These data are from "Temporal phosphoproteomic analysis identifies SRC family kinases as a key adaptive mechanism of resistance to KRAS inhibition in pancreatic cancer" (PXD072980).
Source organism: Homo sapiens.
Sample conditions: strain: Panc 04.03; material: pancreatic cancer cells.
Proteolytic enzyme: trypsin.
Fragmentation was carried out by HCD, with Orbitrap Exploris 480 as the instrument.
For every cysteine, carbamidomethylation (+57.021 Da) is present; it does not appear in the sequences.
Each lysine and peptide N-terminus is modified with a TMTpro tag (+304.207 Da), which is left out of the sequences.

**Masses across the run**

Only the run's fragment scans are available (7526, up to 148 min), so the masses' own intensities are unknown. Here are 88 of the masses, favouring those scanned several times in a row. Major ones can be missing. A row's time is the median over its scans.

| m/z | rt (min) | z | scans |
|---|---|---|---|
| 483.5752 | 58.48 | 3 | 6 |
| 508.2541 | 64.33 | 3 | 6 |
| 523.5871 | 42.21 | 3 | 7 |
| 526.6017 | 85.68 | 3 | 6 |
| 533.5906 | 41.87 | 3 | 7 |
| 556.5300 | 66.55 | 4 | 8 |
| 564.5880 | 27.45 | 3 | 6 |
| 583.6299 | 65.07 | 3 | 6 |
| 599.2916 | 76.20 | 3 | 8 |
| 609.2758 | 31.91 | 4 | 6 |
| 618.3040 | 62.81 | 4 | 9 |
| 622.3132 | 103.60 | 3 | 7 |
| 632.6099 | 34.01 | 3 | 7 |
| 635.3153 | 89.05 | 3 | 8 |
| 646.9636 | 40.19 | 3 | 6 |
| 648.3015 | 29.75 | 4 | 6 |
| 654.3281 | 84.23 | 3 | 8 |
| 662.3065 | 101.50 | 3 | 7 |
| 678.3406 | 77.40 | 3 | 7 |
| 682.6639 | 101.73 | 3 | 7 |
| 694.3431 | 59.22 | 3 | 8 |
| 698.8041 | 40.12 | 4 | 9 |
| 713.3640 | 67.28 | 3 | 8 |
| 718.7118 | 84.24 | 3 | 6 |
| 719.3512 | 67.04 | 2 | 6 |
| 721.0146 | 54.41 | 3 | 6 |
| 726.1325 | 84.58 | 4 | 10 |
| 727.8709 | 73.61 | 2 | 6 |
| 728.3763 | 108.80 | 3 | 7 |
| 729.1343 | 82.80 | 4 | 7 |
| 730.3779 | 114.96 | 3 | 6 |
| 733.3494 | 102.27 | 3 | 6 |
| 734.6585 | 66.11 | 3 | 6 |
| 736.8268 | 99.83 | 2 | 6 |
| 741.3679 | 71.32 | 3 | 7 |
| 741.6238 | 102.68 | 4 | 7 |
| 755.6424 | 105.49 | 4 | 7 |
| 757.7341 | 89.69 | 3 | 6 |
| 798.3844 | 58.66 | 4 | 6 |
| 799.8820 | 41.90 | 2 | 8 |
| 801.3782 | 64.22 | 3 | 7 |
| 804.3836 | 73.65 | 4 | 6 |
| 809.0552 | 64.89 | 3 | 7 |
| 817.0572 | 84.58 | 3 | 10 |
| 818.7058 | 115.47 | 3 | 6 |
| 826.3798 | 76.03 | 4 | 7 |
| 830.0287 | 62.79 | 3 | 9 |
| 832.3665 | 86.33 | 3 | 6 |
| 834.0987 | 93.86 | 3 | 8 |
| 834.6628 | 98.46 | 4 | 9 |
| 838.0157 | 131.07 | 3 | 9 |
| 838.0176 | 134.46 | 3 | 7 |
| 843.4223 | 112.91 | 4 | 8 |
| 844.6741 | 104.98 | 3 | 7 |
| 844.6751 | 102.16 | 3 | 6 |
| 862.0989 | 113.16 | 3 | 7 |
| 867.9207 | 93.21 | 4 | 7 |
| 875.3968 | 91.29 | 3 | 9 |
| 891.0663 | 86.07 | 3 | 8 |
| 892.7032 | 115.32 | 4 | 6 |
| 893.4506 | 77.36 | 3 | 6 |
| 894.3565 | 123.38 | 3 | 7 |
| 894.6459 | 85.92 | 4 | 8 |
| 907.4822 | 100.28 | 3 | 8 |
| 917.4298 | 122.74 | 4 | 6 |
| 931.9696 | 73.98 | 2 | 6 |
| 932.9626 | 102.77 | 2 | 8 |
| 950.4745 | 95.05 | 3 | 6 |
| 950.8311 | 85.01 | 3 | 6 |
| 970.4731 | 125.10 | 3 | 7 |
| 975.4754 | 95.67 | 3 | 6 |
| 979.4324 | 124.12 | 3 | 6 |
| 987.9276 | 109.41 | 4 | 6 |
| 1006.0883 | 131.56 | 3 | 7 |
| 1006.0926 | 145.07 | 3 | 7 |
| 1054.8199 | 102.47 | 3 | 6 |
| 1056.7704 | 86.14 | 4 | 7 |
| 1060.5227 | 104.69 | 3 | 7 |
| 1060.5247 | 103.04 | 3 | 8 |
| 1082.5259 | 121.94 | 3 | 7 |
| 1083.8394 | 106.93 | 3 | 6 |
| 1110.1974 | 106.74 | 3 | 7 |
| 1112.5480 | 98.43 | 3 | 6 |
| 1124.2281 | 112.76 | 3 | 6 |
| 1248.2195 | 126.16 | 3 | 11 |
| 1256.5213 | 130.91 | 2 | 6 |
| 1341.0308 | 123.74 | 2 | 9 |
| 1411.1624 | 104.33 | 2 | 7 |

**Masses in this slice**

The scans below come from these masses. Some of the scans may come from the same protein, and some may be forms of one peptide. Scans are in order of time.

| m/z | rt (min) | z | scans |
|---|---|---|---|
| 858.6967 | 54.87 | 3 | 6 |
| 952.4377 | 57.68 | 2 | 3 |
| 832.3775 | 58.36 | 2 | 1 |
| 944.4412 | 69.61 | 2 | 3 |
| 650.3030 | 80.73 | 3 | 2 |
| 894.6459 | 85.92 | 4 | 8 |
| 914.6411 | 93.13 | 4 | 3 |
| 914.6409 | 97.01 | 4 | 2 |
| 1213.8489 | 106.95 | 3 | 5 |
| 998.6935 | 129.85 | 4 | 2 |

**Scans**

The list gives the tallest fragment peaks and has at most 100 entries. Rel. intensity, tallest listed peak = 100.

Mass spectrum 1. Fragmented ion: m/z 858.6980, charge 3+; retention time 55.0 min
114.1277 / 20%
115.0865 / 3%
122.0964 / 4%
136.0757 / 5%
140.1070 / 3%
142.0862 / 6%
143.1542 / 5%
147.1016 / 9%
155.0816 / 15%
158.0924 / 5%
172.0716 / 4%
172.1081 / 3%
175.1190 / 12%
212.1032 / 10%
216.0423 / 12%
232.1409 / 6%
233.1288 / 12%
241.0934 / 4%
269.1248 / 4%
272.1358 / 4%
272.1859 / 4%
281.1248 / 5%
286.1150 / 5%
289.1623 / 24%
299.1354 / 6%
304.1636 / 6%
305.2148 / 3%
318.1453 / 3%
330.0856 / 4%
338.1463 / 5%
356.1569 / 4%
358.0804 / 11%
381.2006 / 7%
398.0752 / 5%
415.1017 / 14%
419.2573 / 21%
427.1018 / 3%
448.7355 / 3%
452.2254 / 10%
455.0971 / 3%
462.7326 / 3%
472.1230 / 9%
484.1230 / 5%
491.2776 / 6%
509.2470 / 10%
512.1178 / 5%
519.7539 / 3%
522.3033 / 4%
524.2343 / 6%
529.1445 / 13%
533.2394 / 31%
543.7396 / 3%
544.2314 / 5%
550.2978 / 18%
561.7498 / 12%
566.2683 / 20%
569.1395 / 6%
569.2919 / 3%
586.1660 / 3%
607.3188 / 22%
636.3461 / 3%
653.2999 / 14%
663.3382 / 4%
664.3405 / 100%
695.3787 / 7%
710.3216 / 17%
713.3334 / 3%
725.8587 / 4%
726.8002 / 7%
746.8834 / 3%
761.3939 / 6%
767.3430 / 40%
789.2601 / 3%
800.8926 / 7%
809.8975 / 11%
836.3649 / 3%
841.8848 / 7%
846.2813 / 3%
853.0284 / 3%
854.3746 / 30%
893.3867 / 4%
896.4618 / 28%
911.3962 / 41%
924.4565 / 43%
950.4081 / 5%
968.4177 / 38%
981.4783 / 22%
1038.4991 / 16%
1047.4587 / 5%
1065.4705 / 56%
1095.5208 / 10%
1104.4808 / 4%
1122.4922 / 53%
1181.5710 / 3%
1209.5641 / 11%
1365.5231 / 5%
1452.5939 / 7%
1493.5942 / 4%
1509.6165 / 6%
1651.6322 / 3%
Fragment annotation:
y1 175.1190
y2 232.1409
y3 289.1623
y4 452.2254
y5 509.2470
y6 566.2683
y7 653.2999
y8 710.3216
y9 767.3430
y10 854.3746
y11 911.3962
y12 968.4177
y13 1065.4705
y13^2 533.2394
y14 1122.4922
y14^2 561.7498
y15 1365.5231
b1 419.2573
b2 550.2978
b3 607.3188
b4 664.3405
b5 761.3939
b6 924.4565
b7 981.4783
b8 1038.4991
b9 1095.5208
b10 1209.5641
b11 1452.5939
b12 1509.6165
y1-NH3 158.0924
y3-NH3 272.1358
y7-H2O^2 318.1453
y10-H2O 836.3649
y11-H2O 893.3867
y12-H2O 950.4081
y13-H2O 1047.4587
y13-H2O^2 524.2343
y14-H2O 1104.4808
a2 522.3033
a4 636.3461
a6 896.4618
a10 1181.5710
prec-NH3^3 853.0284
internal GP 155.0816
internal GN 172.0716
internal GGP 212.1032
internal GPGG 269.1248
internal GGGN 286.1150
internal PGGS 299.1354
internal NY[+79.9663]-CO 330.0856
internal PGGSG 356.1569
internal NY[+79.9663] 358.0804
internal GNY[+79.9663] 415.1017
internal GGNY[+79.9663] 472.1230
immonium Y 136.0757
immonium Y(ph) 216.0423
tag ion 305.2148
Putative peptide: NMGGPYGGGNY[+79.9663]GPGGSGGSGGYGGR
Match confidence: high, 99%

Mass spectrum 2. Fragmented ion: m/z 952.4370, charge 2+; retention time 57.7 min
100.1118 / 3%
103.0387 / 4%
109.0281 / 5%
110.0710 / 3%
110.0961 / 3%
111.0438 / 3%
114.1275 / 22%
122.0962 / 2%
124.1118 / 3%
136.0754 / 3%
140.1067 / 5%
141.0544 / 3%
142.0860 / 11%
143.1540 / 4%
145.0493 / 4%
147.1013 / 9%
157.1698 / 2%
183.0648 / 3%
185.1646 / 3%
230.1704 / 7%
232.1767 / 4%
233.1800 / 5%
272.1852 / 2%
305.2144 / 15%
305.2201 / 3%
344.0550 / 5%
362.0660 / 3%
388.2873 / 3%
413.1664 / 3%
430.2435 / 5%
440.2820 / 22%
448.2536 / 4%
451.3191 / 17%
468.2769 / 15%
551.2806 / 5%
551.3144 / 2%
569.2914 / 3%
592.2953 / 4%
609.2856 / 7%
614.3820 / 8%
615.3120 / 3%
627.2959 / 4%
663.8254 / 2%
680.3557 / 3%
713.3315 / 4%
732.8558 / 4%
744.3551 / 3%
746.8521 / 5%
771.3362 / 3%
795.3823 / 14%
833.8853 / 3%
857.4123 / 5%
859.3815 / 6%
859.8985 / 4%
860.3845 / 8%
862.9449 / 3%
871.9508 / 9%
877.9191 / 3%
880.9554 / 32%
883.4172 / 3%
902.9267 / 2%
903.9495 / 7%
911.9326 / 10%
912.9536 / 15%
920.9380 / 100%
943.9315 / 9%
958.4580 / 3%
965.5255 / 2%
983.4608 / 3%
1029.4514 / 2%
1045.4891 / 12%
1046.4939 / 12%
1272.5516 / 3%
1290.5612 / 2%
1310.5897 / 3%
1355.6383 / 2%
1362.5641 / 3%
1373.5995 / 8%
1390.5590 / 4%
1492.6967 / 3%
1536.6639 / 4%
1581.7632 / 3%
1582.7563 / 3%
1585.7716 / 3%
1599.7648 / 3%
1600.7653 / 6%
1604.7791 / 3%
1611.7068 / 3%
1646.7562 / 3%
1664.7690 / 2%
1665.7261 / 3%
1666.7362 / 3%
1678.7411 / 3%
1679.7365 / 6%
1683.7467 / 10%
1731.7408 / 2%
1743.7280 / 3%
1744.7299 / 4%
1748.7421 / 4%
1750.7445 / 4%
Fragment annotation:
y1 451.3191
y2 614.3820
y3 857.4123
y4 958.4580
y5 1045.4891
b1 468.2769
b2 615.3120
b3 744.3551
b4 859.3815
b2-CH4SO 551.3144
b3-CH4SO 680.3557
b4-CH4SO 795.3823
b6-CH4SO 983.4608
b6-H2O 1029.4514
a1 440.2820
prec-NH3^2 943.9315
immonium Y 136.0754
tag ion 305.2144
y5 13C 1046.4939
Putative peptide: YM[+15.9949]EDSTY[+79.9663]YK
Match confidence: high, 98%

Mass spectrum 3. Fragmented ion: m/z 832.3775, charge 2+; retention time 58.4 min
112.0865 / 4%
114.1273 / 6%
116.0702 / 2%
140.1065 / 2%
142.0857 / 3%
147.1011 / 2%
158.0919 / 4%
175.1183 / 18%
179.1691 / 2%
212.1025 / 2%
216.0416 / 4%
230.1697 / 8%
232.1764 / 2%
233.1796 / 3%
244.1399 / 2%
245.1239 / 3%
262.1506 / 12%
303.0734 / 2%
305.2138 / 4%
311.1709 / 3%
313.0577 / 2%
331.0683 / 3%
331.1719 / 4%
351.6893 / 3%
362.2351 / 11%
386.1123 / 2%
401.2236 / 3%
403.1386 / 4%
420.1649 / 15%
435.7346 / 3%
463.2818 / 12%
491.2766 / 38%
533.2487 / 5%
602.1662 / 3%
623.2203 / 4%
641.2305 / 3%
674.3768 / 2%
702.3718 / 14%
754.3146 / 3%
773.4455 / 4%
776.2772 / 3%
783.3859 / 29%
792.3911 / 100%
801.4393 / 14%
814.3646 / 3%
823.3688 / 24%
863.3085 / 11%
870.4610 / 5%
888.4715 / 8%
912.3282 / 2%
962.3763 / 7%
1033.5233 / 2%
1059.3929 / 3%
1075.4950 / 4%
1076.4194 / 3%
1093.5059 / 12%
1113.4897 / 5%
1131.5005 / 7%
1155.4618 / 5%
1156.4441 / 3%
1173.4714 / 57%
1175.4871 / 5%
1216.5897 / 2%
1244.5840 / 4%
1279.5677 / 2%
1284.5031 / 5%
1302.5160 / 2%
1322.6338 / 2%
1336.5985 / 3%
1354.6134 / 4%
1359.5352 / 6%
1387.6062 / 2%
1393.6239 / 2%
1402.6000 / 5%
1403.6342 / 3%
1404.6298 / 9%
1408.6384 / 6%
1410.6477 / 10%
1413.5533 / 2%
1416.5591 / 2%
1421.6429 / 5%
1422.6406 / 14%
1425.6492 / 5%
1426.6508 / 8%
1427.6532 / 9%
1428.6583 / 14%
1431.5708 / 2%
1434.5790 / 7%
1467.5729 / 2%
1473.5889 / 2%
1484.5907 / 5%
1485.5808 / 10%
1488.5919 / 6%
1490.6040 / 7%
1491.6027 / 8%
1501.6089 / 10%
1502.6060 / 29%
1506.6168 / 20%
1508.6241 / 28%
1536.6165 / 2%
Fragment annotation:
y1 175.1183
y2 262.1506
y8 962.3763
y10 1173.4714
b9 1402.6000
y1-NH3 158.0919
y2-H2O 244.1399
y2-NH3 245.1239
y6-H2O 776.2772
y10-H3PO4 1075.4950
y10-H2O 1155.4618
y10-NH3 1156.4441
prec-H3PO4^2 783.3859
prec-H2O^2 823.3688
immonium R-NH3 112.0865
tag ion 305.2138
Putative peptide: WNPPAS[+79.9663]AT[+79.9663]LSR
Match confidence: low, 60%
Other candidates: WPNPAS[+79.9663]AT[+79.9663]LSR [very low, 25%]

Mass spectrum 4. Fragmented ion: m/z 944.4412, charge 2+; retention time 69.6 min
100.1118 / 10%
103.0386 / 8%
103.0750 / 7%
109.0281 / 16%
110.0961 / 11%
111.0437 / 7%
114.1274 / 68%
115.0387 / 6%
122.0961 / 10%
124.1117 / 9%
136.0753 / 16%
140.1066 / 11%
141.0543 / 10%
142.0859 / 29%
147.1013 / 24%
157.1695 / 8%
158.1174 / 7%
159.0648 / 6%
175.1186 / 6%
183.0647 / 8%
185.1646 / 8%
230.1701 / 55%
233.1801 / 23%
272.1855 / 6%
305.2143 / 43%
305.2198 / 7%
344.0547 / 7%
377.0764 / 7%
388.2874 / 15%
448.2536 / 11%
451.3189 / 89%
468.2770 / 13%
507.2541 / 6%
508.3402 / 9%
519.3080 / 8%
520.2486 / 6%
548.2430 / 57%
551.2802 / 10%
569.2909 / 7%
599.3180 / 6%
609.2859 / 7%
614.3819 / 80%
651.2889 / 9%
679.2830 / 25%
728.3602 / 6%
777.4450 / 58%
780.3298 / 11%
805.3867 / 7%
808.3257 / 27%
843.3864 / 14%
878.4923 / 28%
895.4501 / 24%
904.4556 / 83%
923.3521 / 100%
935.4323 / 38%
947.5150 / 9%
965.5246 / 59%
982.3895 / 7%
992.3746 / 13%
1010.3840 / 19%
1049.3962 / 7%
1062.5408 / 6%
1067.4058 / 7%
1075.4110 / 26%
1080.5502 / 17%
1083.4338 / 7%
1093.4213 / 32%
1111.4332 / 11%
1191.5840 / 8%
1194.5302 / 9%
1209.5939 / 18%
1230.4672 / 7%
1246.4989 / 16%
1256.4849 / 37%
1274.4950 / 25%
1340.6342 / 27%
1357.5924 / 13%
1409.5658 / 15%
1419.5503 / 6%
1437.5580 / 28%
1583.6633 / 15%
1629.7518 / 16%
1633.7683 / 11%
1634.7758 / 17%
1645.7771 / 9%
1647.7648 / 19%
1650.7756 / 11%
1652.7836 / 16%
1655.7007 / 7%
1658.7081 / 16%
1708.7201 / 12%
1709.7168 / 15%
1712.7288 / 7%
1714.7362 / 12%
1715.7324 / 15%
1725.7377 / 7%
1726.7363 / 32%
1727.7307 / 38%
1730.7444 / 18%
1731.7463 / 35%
Fragment annotation:
y1 451.3189
y2 614.3819
y3 777.4450
y4 878.4923
y5 965.5246
y6 1080.5502
y7 1209.5939
y8 1340.6342
b1 548.2430
b2 679.2830
b3 808.3257
b4 923.3521
b5 1010.3840
b6 1111.4332
b7 1274.4950
b8 1437.5580
y5-H2O 947.5150
y6-H2O 1062.5408
y7-H2O 1191.5840
b5-H2O 992.3746
b6-H2O 1093.4213
b7-H2O 1256.4849
b8-H2O 1419.5503
a1 520.2486
a2 651.2889
a3 780.3298
a5 982.3895
a6 1083.4338
a7 1246.4989
a8 1409.5658
prec-H3PO4^2 895.4501
prec-H2O^2 935.4323
immonium Y 136.0753
tag ion 305.2143
Putative peptide: Y[+79.9663]MEDSTYYK
Match confidence: high, 99%

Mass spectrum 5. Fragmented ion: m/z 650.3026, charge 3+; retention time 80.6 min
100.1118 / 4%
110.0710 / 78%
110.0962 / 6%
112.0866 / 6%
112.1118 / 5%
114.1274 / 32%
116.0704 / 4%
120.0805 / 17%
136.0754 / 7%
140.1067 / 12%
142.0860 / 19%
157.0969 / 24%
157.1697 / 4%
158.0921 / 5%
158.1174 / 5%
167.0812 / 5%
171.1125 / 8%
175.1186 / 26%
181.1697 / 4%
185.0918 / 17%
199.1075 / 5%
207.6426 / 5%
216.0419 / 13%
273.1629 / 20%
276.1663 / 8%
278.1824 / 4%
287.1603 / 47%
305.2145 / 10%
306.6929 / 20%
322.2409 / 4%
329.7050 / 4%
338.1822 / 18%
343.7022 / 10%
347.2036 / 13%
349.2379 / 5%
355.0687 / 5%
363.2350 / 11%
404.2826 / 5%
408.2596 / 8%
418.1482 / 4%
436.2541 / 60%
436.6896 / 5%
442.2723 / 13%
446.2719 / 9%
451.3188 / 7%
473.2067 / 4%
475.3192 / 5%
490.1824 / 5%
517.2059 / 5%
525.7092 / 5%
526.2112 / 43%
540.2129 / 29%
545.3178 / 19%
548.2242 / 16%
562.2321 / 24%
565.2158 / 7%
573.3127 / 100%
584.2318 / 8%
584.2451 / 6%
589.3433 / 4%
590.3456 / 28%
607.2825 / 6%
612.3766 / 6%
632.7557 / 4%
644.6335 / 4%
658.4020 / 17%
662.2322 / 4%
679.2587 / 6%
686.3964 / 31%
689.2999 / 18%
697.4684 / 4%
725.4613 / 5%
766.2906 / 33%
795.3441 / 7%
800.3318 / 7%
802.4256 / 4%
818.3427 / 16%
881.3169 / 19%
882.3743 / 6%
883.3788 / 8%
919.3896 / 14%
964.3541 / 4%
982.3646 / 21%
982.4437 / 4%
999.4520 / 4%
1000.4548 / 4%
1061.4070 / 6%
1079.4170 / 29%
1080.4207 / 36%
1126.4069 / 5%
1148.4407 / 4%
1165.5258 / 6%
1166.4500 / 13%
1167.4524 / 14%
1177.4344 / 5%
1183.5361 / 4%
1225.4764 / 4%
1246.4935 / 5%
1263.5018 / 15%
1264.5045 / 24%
Fragment annotation:
y1 175.1186
y2 418.1482
y3 565.2158
y4 679.2587
y5 766.2906
y6 881.3169
y7 982.3646
y8 1079.4170
y8^2 540.2129
y9 1166.4500
y10 1263.5018
b1 436.2541
b2 573.3127
b2^2 287.1603
b3 686.3964
b3^2 343.7022
y1-NH3 158.0921
y4-NH3 662.2322
y7-H2O 964.3541
y8-H2O 1061.4070
y9-H2O 1148.4407
a1 408.2596
a2 545.3178
a3 658.4020
internal PS-CO 157.0969
internal PS-H2O 167.0812
internal PT-CO 171.1125
internal PS 185.0918
internal PT 199.1075
immonium H 110.0710
immonium R-NH3 112.0866
immonium F 120.0805
immonium Y 136.0754
immonium Y(ph) 216.0419
tag ion 305.2145
y8 13C 1080.4207
y9 13C 1167.4524
Putative peptide: MHLPSPTDSNFY[+79.9663]R
Match confidence: high, 99%

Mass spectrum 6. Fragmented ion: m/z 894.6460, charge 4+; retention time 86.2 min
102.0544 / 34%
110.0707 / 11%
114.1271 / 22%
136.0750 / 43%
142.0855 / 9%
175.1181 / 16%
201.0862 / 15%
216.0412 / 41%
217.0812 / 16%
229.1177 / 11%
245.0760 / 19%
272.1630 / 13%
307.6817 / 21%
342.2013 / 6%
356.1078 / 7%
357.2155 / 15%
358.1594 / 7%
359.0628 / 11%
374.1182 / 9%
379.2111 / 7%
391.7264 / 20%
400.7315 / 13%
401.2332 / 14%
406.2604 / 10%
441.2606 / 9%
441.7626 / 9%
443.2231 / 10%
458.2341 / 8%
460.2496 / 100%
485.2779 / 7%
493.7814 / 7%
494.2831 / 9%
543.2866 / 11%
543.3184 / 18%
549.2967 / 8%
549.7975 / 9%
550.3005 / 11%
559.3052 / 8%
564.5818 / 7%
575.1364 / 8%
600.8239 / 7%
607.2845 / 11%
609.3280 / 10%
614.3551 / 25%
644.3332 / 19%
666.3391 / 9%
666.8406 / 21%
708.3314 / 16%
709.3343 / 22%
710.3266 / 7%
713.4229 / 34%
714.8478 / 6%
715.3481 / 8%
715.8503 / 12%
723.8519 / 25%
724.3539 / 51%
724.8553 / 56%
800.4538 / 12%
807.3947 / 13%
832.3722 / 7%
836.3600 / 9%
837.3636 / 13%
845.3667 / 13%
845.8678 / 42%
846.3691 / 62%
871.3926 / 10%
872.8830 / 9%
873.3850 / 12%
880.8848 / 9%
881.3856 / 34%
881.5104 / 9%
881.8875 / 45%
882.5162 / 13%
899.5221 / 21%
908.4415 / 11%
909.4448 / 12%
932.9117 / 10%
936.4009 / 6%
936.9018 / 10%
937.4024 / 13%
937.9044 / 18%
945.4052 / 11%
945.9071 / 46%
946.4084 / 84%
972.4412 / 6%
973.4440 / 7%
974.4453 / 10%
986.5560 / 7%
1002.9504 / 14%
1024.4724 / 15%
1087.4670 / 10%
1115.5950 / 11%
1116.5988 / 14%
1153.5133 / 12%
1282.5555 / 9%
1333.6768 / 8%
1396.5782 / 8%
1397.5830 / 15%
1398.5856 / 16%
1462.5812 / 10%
Fragment annotation:
y1 175.1181
y4 460.2496
y5 607.2845
y6 708.3314
y7 871.3926
y8 972.4412
y9 1087.4670
b1 406.2604
b2 543.3184
b2^2 272.1630
b3 614.3551
b3^2 307.6817
b4 713.4229
b4^2 357.2155
b5 800.4538
b5^2 400.7315
b6 899.5221
b7 986.5560
b7^2 493.7814
b8 1115.5950
b10^2 666.3391
b11^2 723.8519
b12^2 845.3667
b13^2 880.8848
b14^2 945.4052
y4-NH3 443.2231
y5-CH4SO 543.2866
y6-CH4SO 644.3332
y7-CH4SO 807.3947
y8-CH4SO 908.4415
y12-CH4SO 1396.5782
b5-H2O^2 391.7264
b6-H2O 881.5104
b6-H2O^2 441.2606
b8-H2O^2 549.2967
b11-H2O^2 714.8478
b12-H2O^2 836.3600
b14-H2O^2 936.4009
internal IID 342.2013
internal DEE-H2O 356.1078
internal IDE 358.1594
internal DEE 374.1182
internal TDDY[+79.9663] 575.1364
immonium E 102.0544
immonium H 110.0707
immonium Y 136.0750
immonium Y(ph) 216.0412
b6-H2O^2 13C 441.7626
b7^2 13C 494.2831
b8-H2O^2 13C 549.7975
b8-H2O^2 13C2 550.3005
b11-H2O^2 13C 715.3481
b11-H2O^2 13C2 715.8503
y8-CH4SO 13C 909.4448
b14-H2O^2 13C 936.9018
b14-H2O^2 13C2 937.4024
b14-H2O^2 13C3 937.9044
y8 13C 973.4440
b8 13C 1116.5988
Putative peptide: THAVSVSETDDY[+79.9663]AEIIDEEDTYTM[+15.9949]PSTR
Match confidence: high, 99%

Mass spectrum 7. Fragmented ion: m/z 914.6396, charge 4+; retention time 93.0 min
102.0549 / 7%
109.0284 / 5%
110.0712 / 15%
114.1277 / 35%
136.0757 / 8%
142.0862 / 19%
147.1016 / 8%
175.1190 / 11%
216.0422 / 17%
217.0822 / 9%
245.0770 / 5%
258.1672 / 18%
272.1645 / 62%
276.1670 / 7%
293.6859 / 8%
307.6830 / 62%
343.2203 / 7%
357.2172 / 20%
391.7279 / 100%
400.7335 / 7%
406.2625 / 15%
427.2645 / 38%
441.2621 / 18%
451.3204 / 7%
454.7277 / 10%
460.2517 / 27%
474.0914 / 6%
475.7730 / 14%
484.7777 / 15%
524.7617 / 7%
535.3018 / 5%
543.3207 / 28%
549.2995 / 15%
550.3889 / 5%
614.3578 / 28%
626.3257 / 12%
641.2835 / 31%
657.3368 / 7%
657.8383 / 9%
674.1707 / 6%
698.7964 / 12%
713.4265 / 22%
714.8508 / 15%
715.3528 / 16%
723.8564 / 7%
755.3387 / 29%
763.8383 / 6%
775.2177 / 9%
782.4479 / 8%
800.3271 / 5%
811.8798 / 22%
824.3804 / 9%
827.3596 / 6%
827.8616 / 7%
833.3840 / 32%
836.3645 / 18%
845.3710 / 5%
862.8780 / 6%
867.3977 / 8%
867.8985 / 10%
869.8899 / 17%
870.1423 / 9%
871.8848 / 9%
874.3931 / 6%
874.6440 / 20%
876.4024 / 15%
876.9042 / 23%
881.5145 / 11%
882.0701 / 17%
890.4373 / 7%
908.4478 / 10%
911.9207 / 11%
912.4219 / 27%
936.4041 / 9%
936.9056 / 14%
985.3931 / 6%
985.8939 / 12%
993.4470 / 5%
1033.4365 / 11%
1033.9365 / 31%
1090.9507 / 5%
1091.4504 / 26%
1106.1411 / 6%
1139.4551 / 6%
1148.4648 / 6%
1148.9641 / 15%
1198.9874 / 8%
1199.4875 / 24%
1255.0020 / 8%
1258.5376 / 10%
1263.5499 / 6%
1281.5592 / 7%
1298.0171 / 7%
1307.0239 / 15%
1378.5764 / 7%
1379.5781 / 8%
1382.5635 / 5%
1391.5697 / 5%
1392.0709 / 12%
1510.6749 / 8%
Compared with scan 6, this peptide measures about 79.97 Da heavier. Shared peaks include scan 6's b2, b2^2, b3, b3^2, b4, b4^2, y1 and y4. Shifted by that mass, divided by the ion's charge: that scan's b11^2 to 763.8383, b14^2 to 985.3931.
Fragment annotation:
y1 175.1190
y2 276.1670
y4 460.2517
b1 406.2625
b2 543.3207
b2^2 272.1645
b3 614.3578
b3^2 307.6830
b4 713.4265
b4^2 357.2172
b11^2 763.8383
b14^2 985.3931
y8-CH4SO 908.4478
y10-NH3 1199.4875
y11-CH4SO 1281.5592
b5-H3PO4 782.4479
b5-H3PO4^2 391.7279
b6-H3PO4 881.5145
b6-H3PO4^2 441.2621
b7-H3PO4^2 484.7777
b7-H2O^2 524.7617
b8-H3PO4^2 549.2995
b10-H3PO4^2 657.3368
b11-H3PO4^2 714.8508
b12-H3PO4^2 836.3645
b13-H3PO4^2 871.8848
b14-H3PO4^2 936.4041
internal SE 217.0822
internal DE 245.0770
internal DDY[+79.9663] 474.0914
immonium E 102.0549
immonium H 110.0712
immonium Y 136.0757
immonium Y(ph) 216.0422
b10-H3PO4^2 13C 657.8383
b11-H3PO4^2 13C 715.3528
b14-H3PO4^2 13C 936.9056
b14^2 13C 985.8939
Putative peptide: THAVS[+79.9663]VSETDDY[+79.9663]AEIIDEEDTYTM[+15.9949]PSTR
Match confidence: fairly high, 85%
Other candidates: THAVSVS[+79.9663]ETDDY[+79.9663]AEIIDEEDTYTM[+15.9949]PSTR [very low, 15%]

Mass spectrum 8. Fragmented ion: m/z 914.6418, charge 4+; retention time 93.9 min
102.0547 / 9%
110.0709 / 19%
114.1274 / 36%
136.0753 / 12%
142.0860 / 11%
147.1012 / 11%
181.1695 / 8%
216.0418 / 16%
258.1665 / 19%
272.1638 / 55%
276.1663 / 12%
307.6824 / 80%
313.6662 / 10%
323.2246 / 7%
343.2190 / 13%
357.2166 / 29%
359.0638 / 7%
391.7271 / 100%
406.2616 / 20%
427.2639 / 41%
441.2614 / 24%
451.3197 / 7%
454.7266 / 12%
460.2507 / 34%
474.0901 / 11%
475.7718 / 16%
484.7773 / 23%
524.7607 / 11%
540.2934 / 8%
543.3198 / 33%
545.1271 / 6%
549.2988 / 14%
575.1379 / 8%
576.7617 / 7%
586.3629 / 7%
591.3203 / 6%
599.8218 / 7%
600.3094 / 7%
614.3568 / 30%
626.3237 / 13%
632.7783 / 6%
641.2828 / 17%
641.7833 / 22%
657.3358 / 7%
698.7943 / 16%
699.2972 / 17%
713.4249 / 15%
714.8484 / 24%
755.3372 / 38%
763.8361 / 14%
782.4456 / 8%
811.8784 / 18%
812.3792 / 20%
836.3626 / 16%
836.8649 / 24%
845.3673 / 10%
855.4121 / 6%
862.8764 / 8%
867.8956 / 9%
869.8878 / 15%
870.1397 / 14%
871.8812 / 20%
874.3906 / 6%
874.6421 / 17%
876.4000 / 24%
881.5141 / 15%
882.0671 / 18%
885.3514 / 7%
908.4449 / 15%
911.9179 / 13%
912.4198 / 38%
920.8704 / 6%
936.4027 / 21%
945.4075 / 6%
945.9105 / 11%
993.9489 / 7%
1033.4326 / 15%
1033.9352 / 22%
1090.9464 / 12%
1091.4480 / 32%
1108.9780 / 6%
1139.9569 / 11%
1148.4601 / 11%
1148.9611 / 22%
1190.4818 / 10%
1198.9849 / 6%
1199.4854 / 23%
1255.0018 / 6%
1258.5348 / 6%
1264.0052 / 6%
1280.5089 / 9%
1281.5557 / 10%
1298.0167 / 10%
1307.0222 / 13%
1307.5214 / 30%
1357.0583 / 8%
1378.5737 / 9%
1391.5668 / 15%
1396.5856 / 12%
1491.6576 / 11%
The same precursor as scan 7. Recurring here: that scan's b2^2, b3, b3^2, b4, b4^2, b11^2, y2 and y4.
Fragment annotation:
y2 276.1663
y4 460.2507
b1 406.2616
b2 543.3198
b2^2 272.1638
b3 614.3568
b3^2 307.6824
b4 713.4249
b4^2 357.2166
b11^2 763.8361
b12^2 885.3514
b13^2 920.8704
y8-CH4SO 908.4449
y10-NH3 1199.4854
y11-CH4SO 1281.5557
y12-CH4SO 1396.5856
b5-H3PO4 782.4456
b5-H3PO4^2 391.7271
b6-H3PO4 881.5141
b6-H3PO4^2 441.2614
b7-H3PO4^2 484.7773
b7-H2O^2 524.7607
b8-H3PO4^2 549.2988
b9-H3PO4^2 599.8218
b10-H3PO4^2 657.3358
b11-H3PO4^2 714.8484
b12-H3PO4^2 836.3626
b13-H3PO4^2 871.8812
b14-H3PO4^2 936.4027
a3 586.3629
internal DY[+79.9663] 359.0638
internal DDY[+79.9663] 474.0901
internal DDY[+79.9663]A 545.1271
internal TDDY[+79.9663] 575.1379
immonium E 102.0547
immonium H 110.0709
immonium Y 136.0753
immonium Y(ph) 216.0418
b12-H3PO4^2 13C 836.8649
Putative peptide: THAVS[+79.9663]VSETDDY[+79.9663]AEIIDEEDTYTM[+15.9949]PSTR
Match confidence: fairly high, 85%

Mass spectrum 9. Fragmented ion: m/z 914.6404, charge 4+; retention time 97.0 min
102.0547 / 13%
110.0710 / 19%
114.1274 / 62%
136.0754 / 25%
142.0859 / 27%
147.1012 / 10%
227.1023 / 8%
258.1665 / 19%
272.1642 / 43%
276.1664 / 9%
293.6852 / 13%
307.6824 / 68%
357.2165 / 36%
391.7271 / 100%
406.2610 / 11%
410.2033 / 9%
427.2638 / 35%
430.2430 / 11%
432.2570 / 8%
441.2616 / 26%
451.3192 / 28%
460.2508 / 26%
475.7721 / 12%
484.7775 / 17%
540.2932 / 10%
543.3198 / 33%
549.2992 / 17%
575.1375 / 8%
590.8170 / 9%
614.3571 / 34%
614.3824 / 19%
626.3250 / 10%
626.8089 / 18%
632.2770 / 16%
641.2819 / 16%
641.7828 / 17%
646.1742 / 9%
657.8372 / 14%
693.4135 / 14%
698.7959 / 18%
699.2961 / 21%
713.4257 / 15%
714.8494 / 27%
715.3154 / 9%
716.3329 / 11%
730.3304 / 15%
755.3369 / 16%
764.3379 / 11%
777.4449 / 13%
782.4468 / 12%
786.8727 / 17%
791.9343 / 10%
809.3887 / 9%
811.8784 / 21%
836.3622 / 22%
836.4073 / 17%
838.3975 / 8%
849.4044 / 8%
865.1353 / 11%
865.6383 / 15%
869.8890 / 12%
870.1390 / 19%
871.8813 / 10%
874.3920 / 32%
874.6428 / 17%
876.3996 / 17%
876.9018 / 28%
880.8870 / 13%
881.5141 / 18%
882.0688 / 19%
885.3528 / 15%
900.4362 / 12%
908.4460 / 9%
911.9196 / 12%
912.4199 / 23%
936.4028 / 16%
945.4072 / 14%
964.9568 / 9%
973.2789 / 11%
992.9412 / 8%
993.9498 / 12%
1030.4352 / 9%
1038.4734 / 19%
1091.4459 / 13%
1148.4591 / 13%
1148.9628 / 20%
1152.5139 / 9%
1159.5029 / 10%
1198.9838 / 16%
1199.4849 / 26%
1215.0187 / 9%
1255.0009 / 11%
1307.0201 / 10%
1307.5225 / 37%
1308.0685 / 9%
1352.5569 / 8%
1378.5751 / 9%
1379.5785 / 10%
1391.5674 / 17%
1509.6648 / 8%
The same precursor as scan 7, but 4 min later. Recurring here: that scan's b2, b2^2, b3, b3^2, b4, b4^2, y2 and y4.
Fragment annotation:
y2 276.1664
y4 460.2508
b1 406.2610
b2 543.3198
b2^2 272.1642
b3 614.3571
b3^2 307.6824
b4 713.4257
b4^2 357.2165
b12^2 885.3528
y8-CH4SO 908.4460
y10-CH4SO 1152.5139
y10-NH3 1199.4849
y13-CH4SO 1509.6648
b5-H3PO4 782.4468
b5-H3PO4^2 391.7271
b6-H3PO4 881.5141
b6-H3PO4^2 441.2616
b7-H3PO4^2 484.7775
b8-H3PO4^2 549.2992
b11-H3PO4^2 714.8494
b12-H3PO4^2 836.3622
b13-H3PO4^2 871.8813
b14-H3PO4^2 936.4028
b15-H3PO4^2 992.9412
internal TDDY[+79.9663] 575.1375
immonium E 102.0547
immonium H 110.0710
immonium Y 136.0754
Putative peptide: THAVS[+79.9663]VSETDDY[+79.9663]AEIIDEEDTYTM[+15.9949]PSTR
Match confidence: fairly high, 95%

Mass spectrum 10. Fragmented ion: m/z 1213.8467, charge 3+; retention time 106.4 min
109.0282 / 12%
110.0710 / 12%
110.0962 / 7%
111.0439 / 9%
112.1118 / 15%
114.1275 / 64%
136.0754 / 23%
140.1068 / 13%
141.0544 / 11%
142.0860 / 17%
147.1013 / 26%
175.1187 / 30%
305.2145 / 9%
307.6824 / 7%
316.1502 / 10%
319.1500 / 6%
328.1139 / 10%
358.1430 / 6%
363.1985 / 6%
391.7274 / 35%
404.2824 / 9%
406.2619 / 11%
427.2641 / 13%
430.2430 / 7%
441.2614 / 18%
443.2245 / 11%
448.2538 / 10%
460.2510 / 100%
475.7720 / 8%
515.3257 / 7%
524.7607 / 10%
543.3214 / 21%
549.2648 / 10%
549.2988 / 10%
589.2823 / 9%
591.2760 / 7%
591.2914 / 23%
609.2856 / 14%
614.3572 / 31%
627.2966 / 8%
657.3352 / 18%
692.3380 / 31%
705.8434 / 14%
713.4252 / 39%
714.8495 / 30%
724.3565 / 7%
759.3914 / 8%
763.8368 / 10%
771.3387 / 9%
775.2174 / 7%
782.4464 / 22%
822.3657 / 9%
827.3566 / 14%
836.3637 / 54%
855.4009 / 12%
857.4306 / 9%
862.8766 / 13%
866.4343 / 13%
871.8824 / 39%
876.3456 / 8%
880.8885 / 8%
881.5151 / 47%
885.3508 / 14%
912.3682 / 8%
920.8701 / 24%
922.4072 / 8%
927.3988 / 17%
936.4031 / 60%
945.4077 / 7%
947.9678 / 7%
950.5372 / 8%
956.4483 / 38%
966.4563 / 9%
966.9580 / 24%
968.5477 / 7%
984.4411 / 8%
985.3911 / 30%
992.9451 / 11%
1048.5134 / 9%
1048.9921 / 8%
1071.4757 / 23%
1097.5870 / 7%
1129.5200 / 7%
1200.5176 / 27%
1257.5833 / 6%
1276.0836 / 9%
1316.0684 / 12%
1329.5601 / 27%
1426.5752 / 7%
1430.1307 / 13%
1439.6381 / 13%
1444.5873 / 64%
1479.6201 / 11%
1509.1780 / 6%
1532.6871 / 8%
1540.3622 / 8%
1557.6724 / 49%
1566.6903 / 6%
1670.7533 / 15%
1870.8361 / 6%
Compared with scan 7, this peptide measures about 16.01 Da lighter. Recurring here: scan 7's b2, b3, b3^2, b4, b11^2, b14^2, y1 and y4.
Fragment annotation:
y1 175.1187
y3 363.1985
y4 460.2510
y5 591.2914
y6 692.3380
y7 855.4009
y8 956.4483
y9 1071.4757
y10 1200.5176
y11 1329.5601
y12 1444.5873
y13 1557.6724
y14 1670.7533
y16 1870.8361
b1 406.2619
b2 543.3214
b3 614.3572
b3^2 307.6824
b4 713.4252
b11^2 763.8368
b12^2 885.3508
b13^2 920.8701
b14^2 985.3911
y4-NH3 443.2245
y12-H2O 1426.5752
y16-NH3^2 927.3988
b5-H3PO4 782.4464
b5-H3PO4^2 391.7274
b6-H3PO4 881.5151
b6-H3PO4^2 441.2614
b7-H3PO4 968.5477
b7-H2O 1048.5134
b7-H2O^2 524.7607
b8-H3PO4 1097.5870
b8-H3PO4^2 549.2988
b8-H2O^2 589.2823
b10-H3PO4^2 657.3352
b11-H3PO4^2 714.8495
b12-H3PO4^2 836.3637
b12-H2O^2 876.3456
b13-H3PO4^2 871.8824
b14-H3PO4^2 936.4031
b15-H3PO4^2 992.9451
a2 515.3257
internal VSE 316.1502
immonium H 110.0710
immonium Y 136.0754
tag ion 305.2145
Putative peptide: THAVS[+79.9663]VSETDDY[+79.9663]AEIIDEEDTYTMPSTR
Match confidence: high, 99%

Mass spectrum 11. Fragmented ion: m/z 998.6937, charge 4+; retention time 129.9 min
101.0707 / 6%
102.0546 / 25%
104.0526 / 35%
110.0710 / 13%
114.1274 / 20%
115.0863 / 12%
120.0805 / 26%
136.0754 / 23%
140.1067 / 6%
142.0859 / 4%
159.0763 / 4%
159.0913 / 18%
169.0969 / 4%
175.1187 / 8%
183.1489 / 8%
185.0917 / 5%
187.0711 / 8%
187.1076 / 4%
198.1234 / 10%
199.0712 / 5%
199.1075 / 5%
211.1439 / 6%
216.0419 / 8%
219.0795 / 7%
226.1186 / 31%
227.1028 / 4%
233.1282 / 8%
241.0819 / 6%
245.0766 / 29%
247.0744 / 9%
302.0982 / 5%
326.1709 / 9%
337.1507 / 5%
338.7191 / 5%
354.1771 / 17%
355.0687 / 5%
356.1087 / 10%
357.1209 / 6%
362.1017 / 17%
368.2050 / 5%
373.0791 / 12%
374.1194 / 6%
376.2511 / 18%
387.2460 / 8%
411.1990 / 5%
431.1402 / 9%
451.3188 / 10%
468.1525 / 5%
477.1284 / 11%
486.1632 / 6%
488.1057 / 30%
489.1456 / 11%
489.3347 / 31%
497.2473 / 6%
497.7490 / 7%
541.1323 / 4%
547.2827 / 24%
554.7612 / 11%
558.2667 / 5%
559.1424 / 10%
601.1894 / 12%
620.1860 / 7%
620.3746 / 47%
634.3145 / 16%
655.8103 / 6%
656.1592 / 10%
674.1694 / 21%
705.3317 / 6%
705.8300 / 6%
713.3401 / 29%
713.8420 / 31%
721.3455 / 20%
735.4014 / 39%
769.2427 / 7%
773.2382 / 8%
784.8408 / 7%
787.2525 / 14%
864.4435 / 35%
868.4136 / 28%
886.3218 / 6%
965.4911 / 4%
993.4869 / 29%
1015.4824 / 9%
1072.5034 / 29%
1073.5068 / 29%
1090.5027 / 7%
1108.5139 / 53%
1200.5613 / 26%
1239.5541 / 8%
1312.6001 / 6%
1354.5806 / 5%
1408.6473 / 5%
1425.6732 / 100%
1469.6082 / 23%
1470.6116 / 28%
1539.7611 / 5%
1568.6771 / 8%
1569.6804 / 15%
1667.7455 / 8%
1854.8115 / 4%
Fragment annotation:
y1 175.1187
y5 547.2827
y6 634.3145
y7 721.3455
y8 868.4136
y9 1015.4824
y10 1072.5034
y11 1200.5613
y13 1425.6732
y13^2 713.3401
b1 376.2511
b2 489.3347
b3 620.3746
b4 735.4014
b5 864.4435
b6 993.4869
b7 1108.5139
b8 1239.5541
b9 1354.5806
b10 1469.6082
b11 1568.6771
b12 1667.7455
y12-H2O^2 655.8103
y13-NH3 1408.6473
b7-H2O 1090.5027
a6 965.4911
internal DA-CO 159.0763
internal IP-CO 183.1489
internal SP 185.0917
internal DA 187.0711
internal PQ-CO 198.1234
internal IP 211.1439
internal MD-CO 219.0795
internal PQ 226.1186
internal DE 245.0766
internal MD 247.0744
internal DAD 302.0982
internal PQQ 354.1771
internal EY[+79.9663]-H2O 355.0687
internal DEE-H2O 356.1087
internal Y[+79.9663]L 357.1209
internal DMD 362.1017
internal EY[+79.9663] 373.0791
internal DEE 374.1194
internal PQQG 411.1990
internal DADE 431.1402
internal EY[+79.9663]L-H2O 468.1525
internal DMDD 477.1284
internal EY[+79.9663]L 486.1632
internal DEY[+79.9663] 488.1057
internal DEED 489.1456
internal PQQGF 558.2667
internal ADEY[+79.9663] 559.1424
internal DEY[+79.9663]L 601.1894
internal PQQGFF 705.3317
immonium Q 101.0707
immonium E 102.0546
immonium M 104.0526
immonium F 120.0805
immonium Y 136.0754
immonium Y(ph) 216.0419
y13^2 13C 713.8420
y10 13C 1073.5068
b10 13C 1470.6116
b11 13C 1569.6804
Putative peptide: ALMDEEDMDDVVDADEY[+79.9663]LIPQQGFFSSPSTSR
Match confidence: high, 99%

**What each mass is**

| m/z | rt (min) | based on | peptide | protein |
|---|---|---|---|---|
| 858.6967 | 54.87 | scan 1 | NMGGPYGGGNY[+79.9663]GPGGSGGSGGYGGR | HNRNPA2B1 |
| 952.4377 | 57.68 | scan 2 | YM[+15.9949]EDSTY[+79.9663]YK | PTK2 |
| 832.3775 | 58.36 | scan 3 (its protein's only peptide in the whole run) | WNPPAS[+79.9663]AT[+79.9663]LSR (uncertain) | FOLR3, if the peptide is right (rests on one peptide) |
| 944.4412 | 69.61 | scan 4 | Y[+79.9663]MEDSTYYK | PTK2 |
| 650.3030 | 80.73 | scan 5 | MHLPSPTDSNFY[+79.9663]R | EGFR |
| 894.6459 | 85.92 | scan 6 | THAVSVSETDDY[+79.9663]AEIIDEEDTYTM[+15.9949]PSTR | PTK2 |
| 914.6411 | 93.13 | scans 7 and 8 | THAVS[+79.9663]VSETDDY[+79.9663]AEIIDEEDTYTM[+15.9949]PSTR | PTK2 |
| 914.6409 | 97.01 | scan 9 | THAVS[+79.9663]VSETDDY[+79.9663]AEIIDEEDTYTM[+15.9949]PSTR | PTK2 |
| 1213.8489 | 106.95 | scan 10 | THAVS[+79.9663]VSETDDY[+79.9663]AEIIDEEDTYTMPSTR | PTK2 |
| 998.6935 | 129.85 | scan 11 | ALMDEEDMDDVVDADEY[+79.9663]LIPQQGFFSSPSTSR | EGFR |

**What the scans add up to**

- Scans 2, 4, 6, 7, 8, 9 and 10: 2 peptides of Focal adhesion kinase 1 (PTK2, Q05397). These scans cover residues 386-413 and 570-578 of its 1052 residues.
- Scans 5 and 11: 2 peptides of Epidermal growth factor receptor (EGFR, P00533). These scans cover residues 987-1031 of its 1210 residues.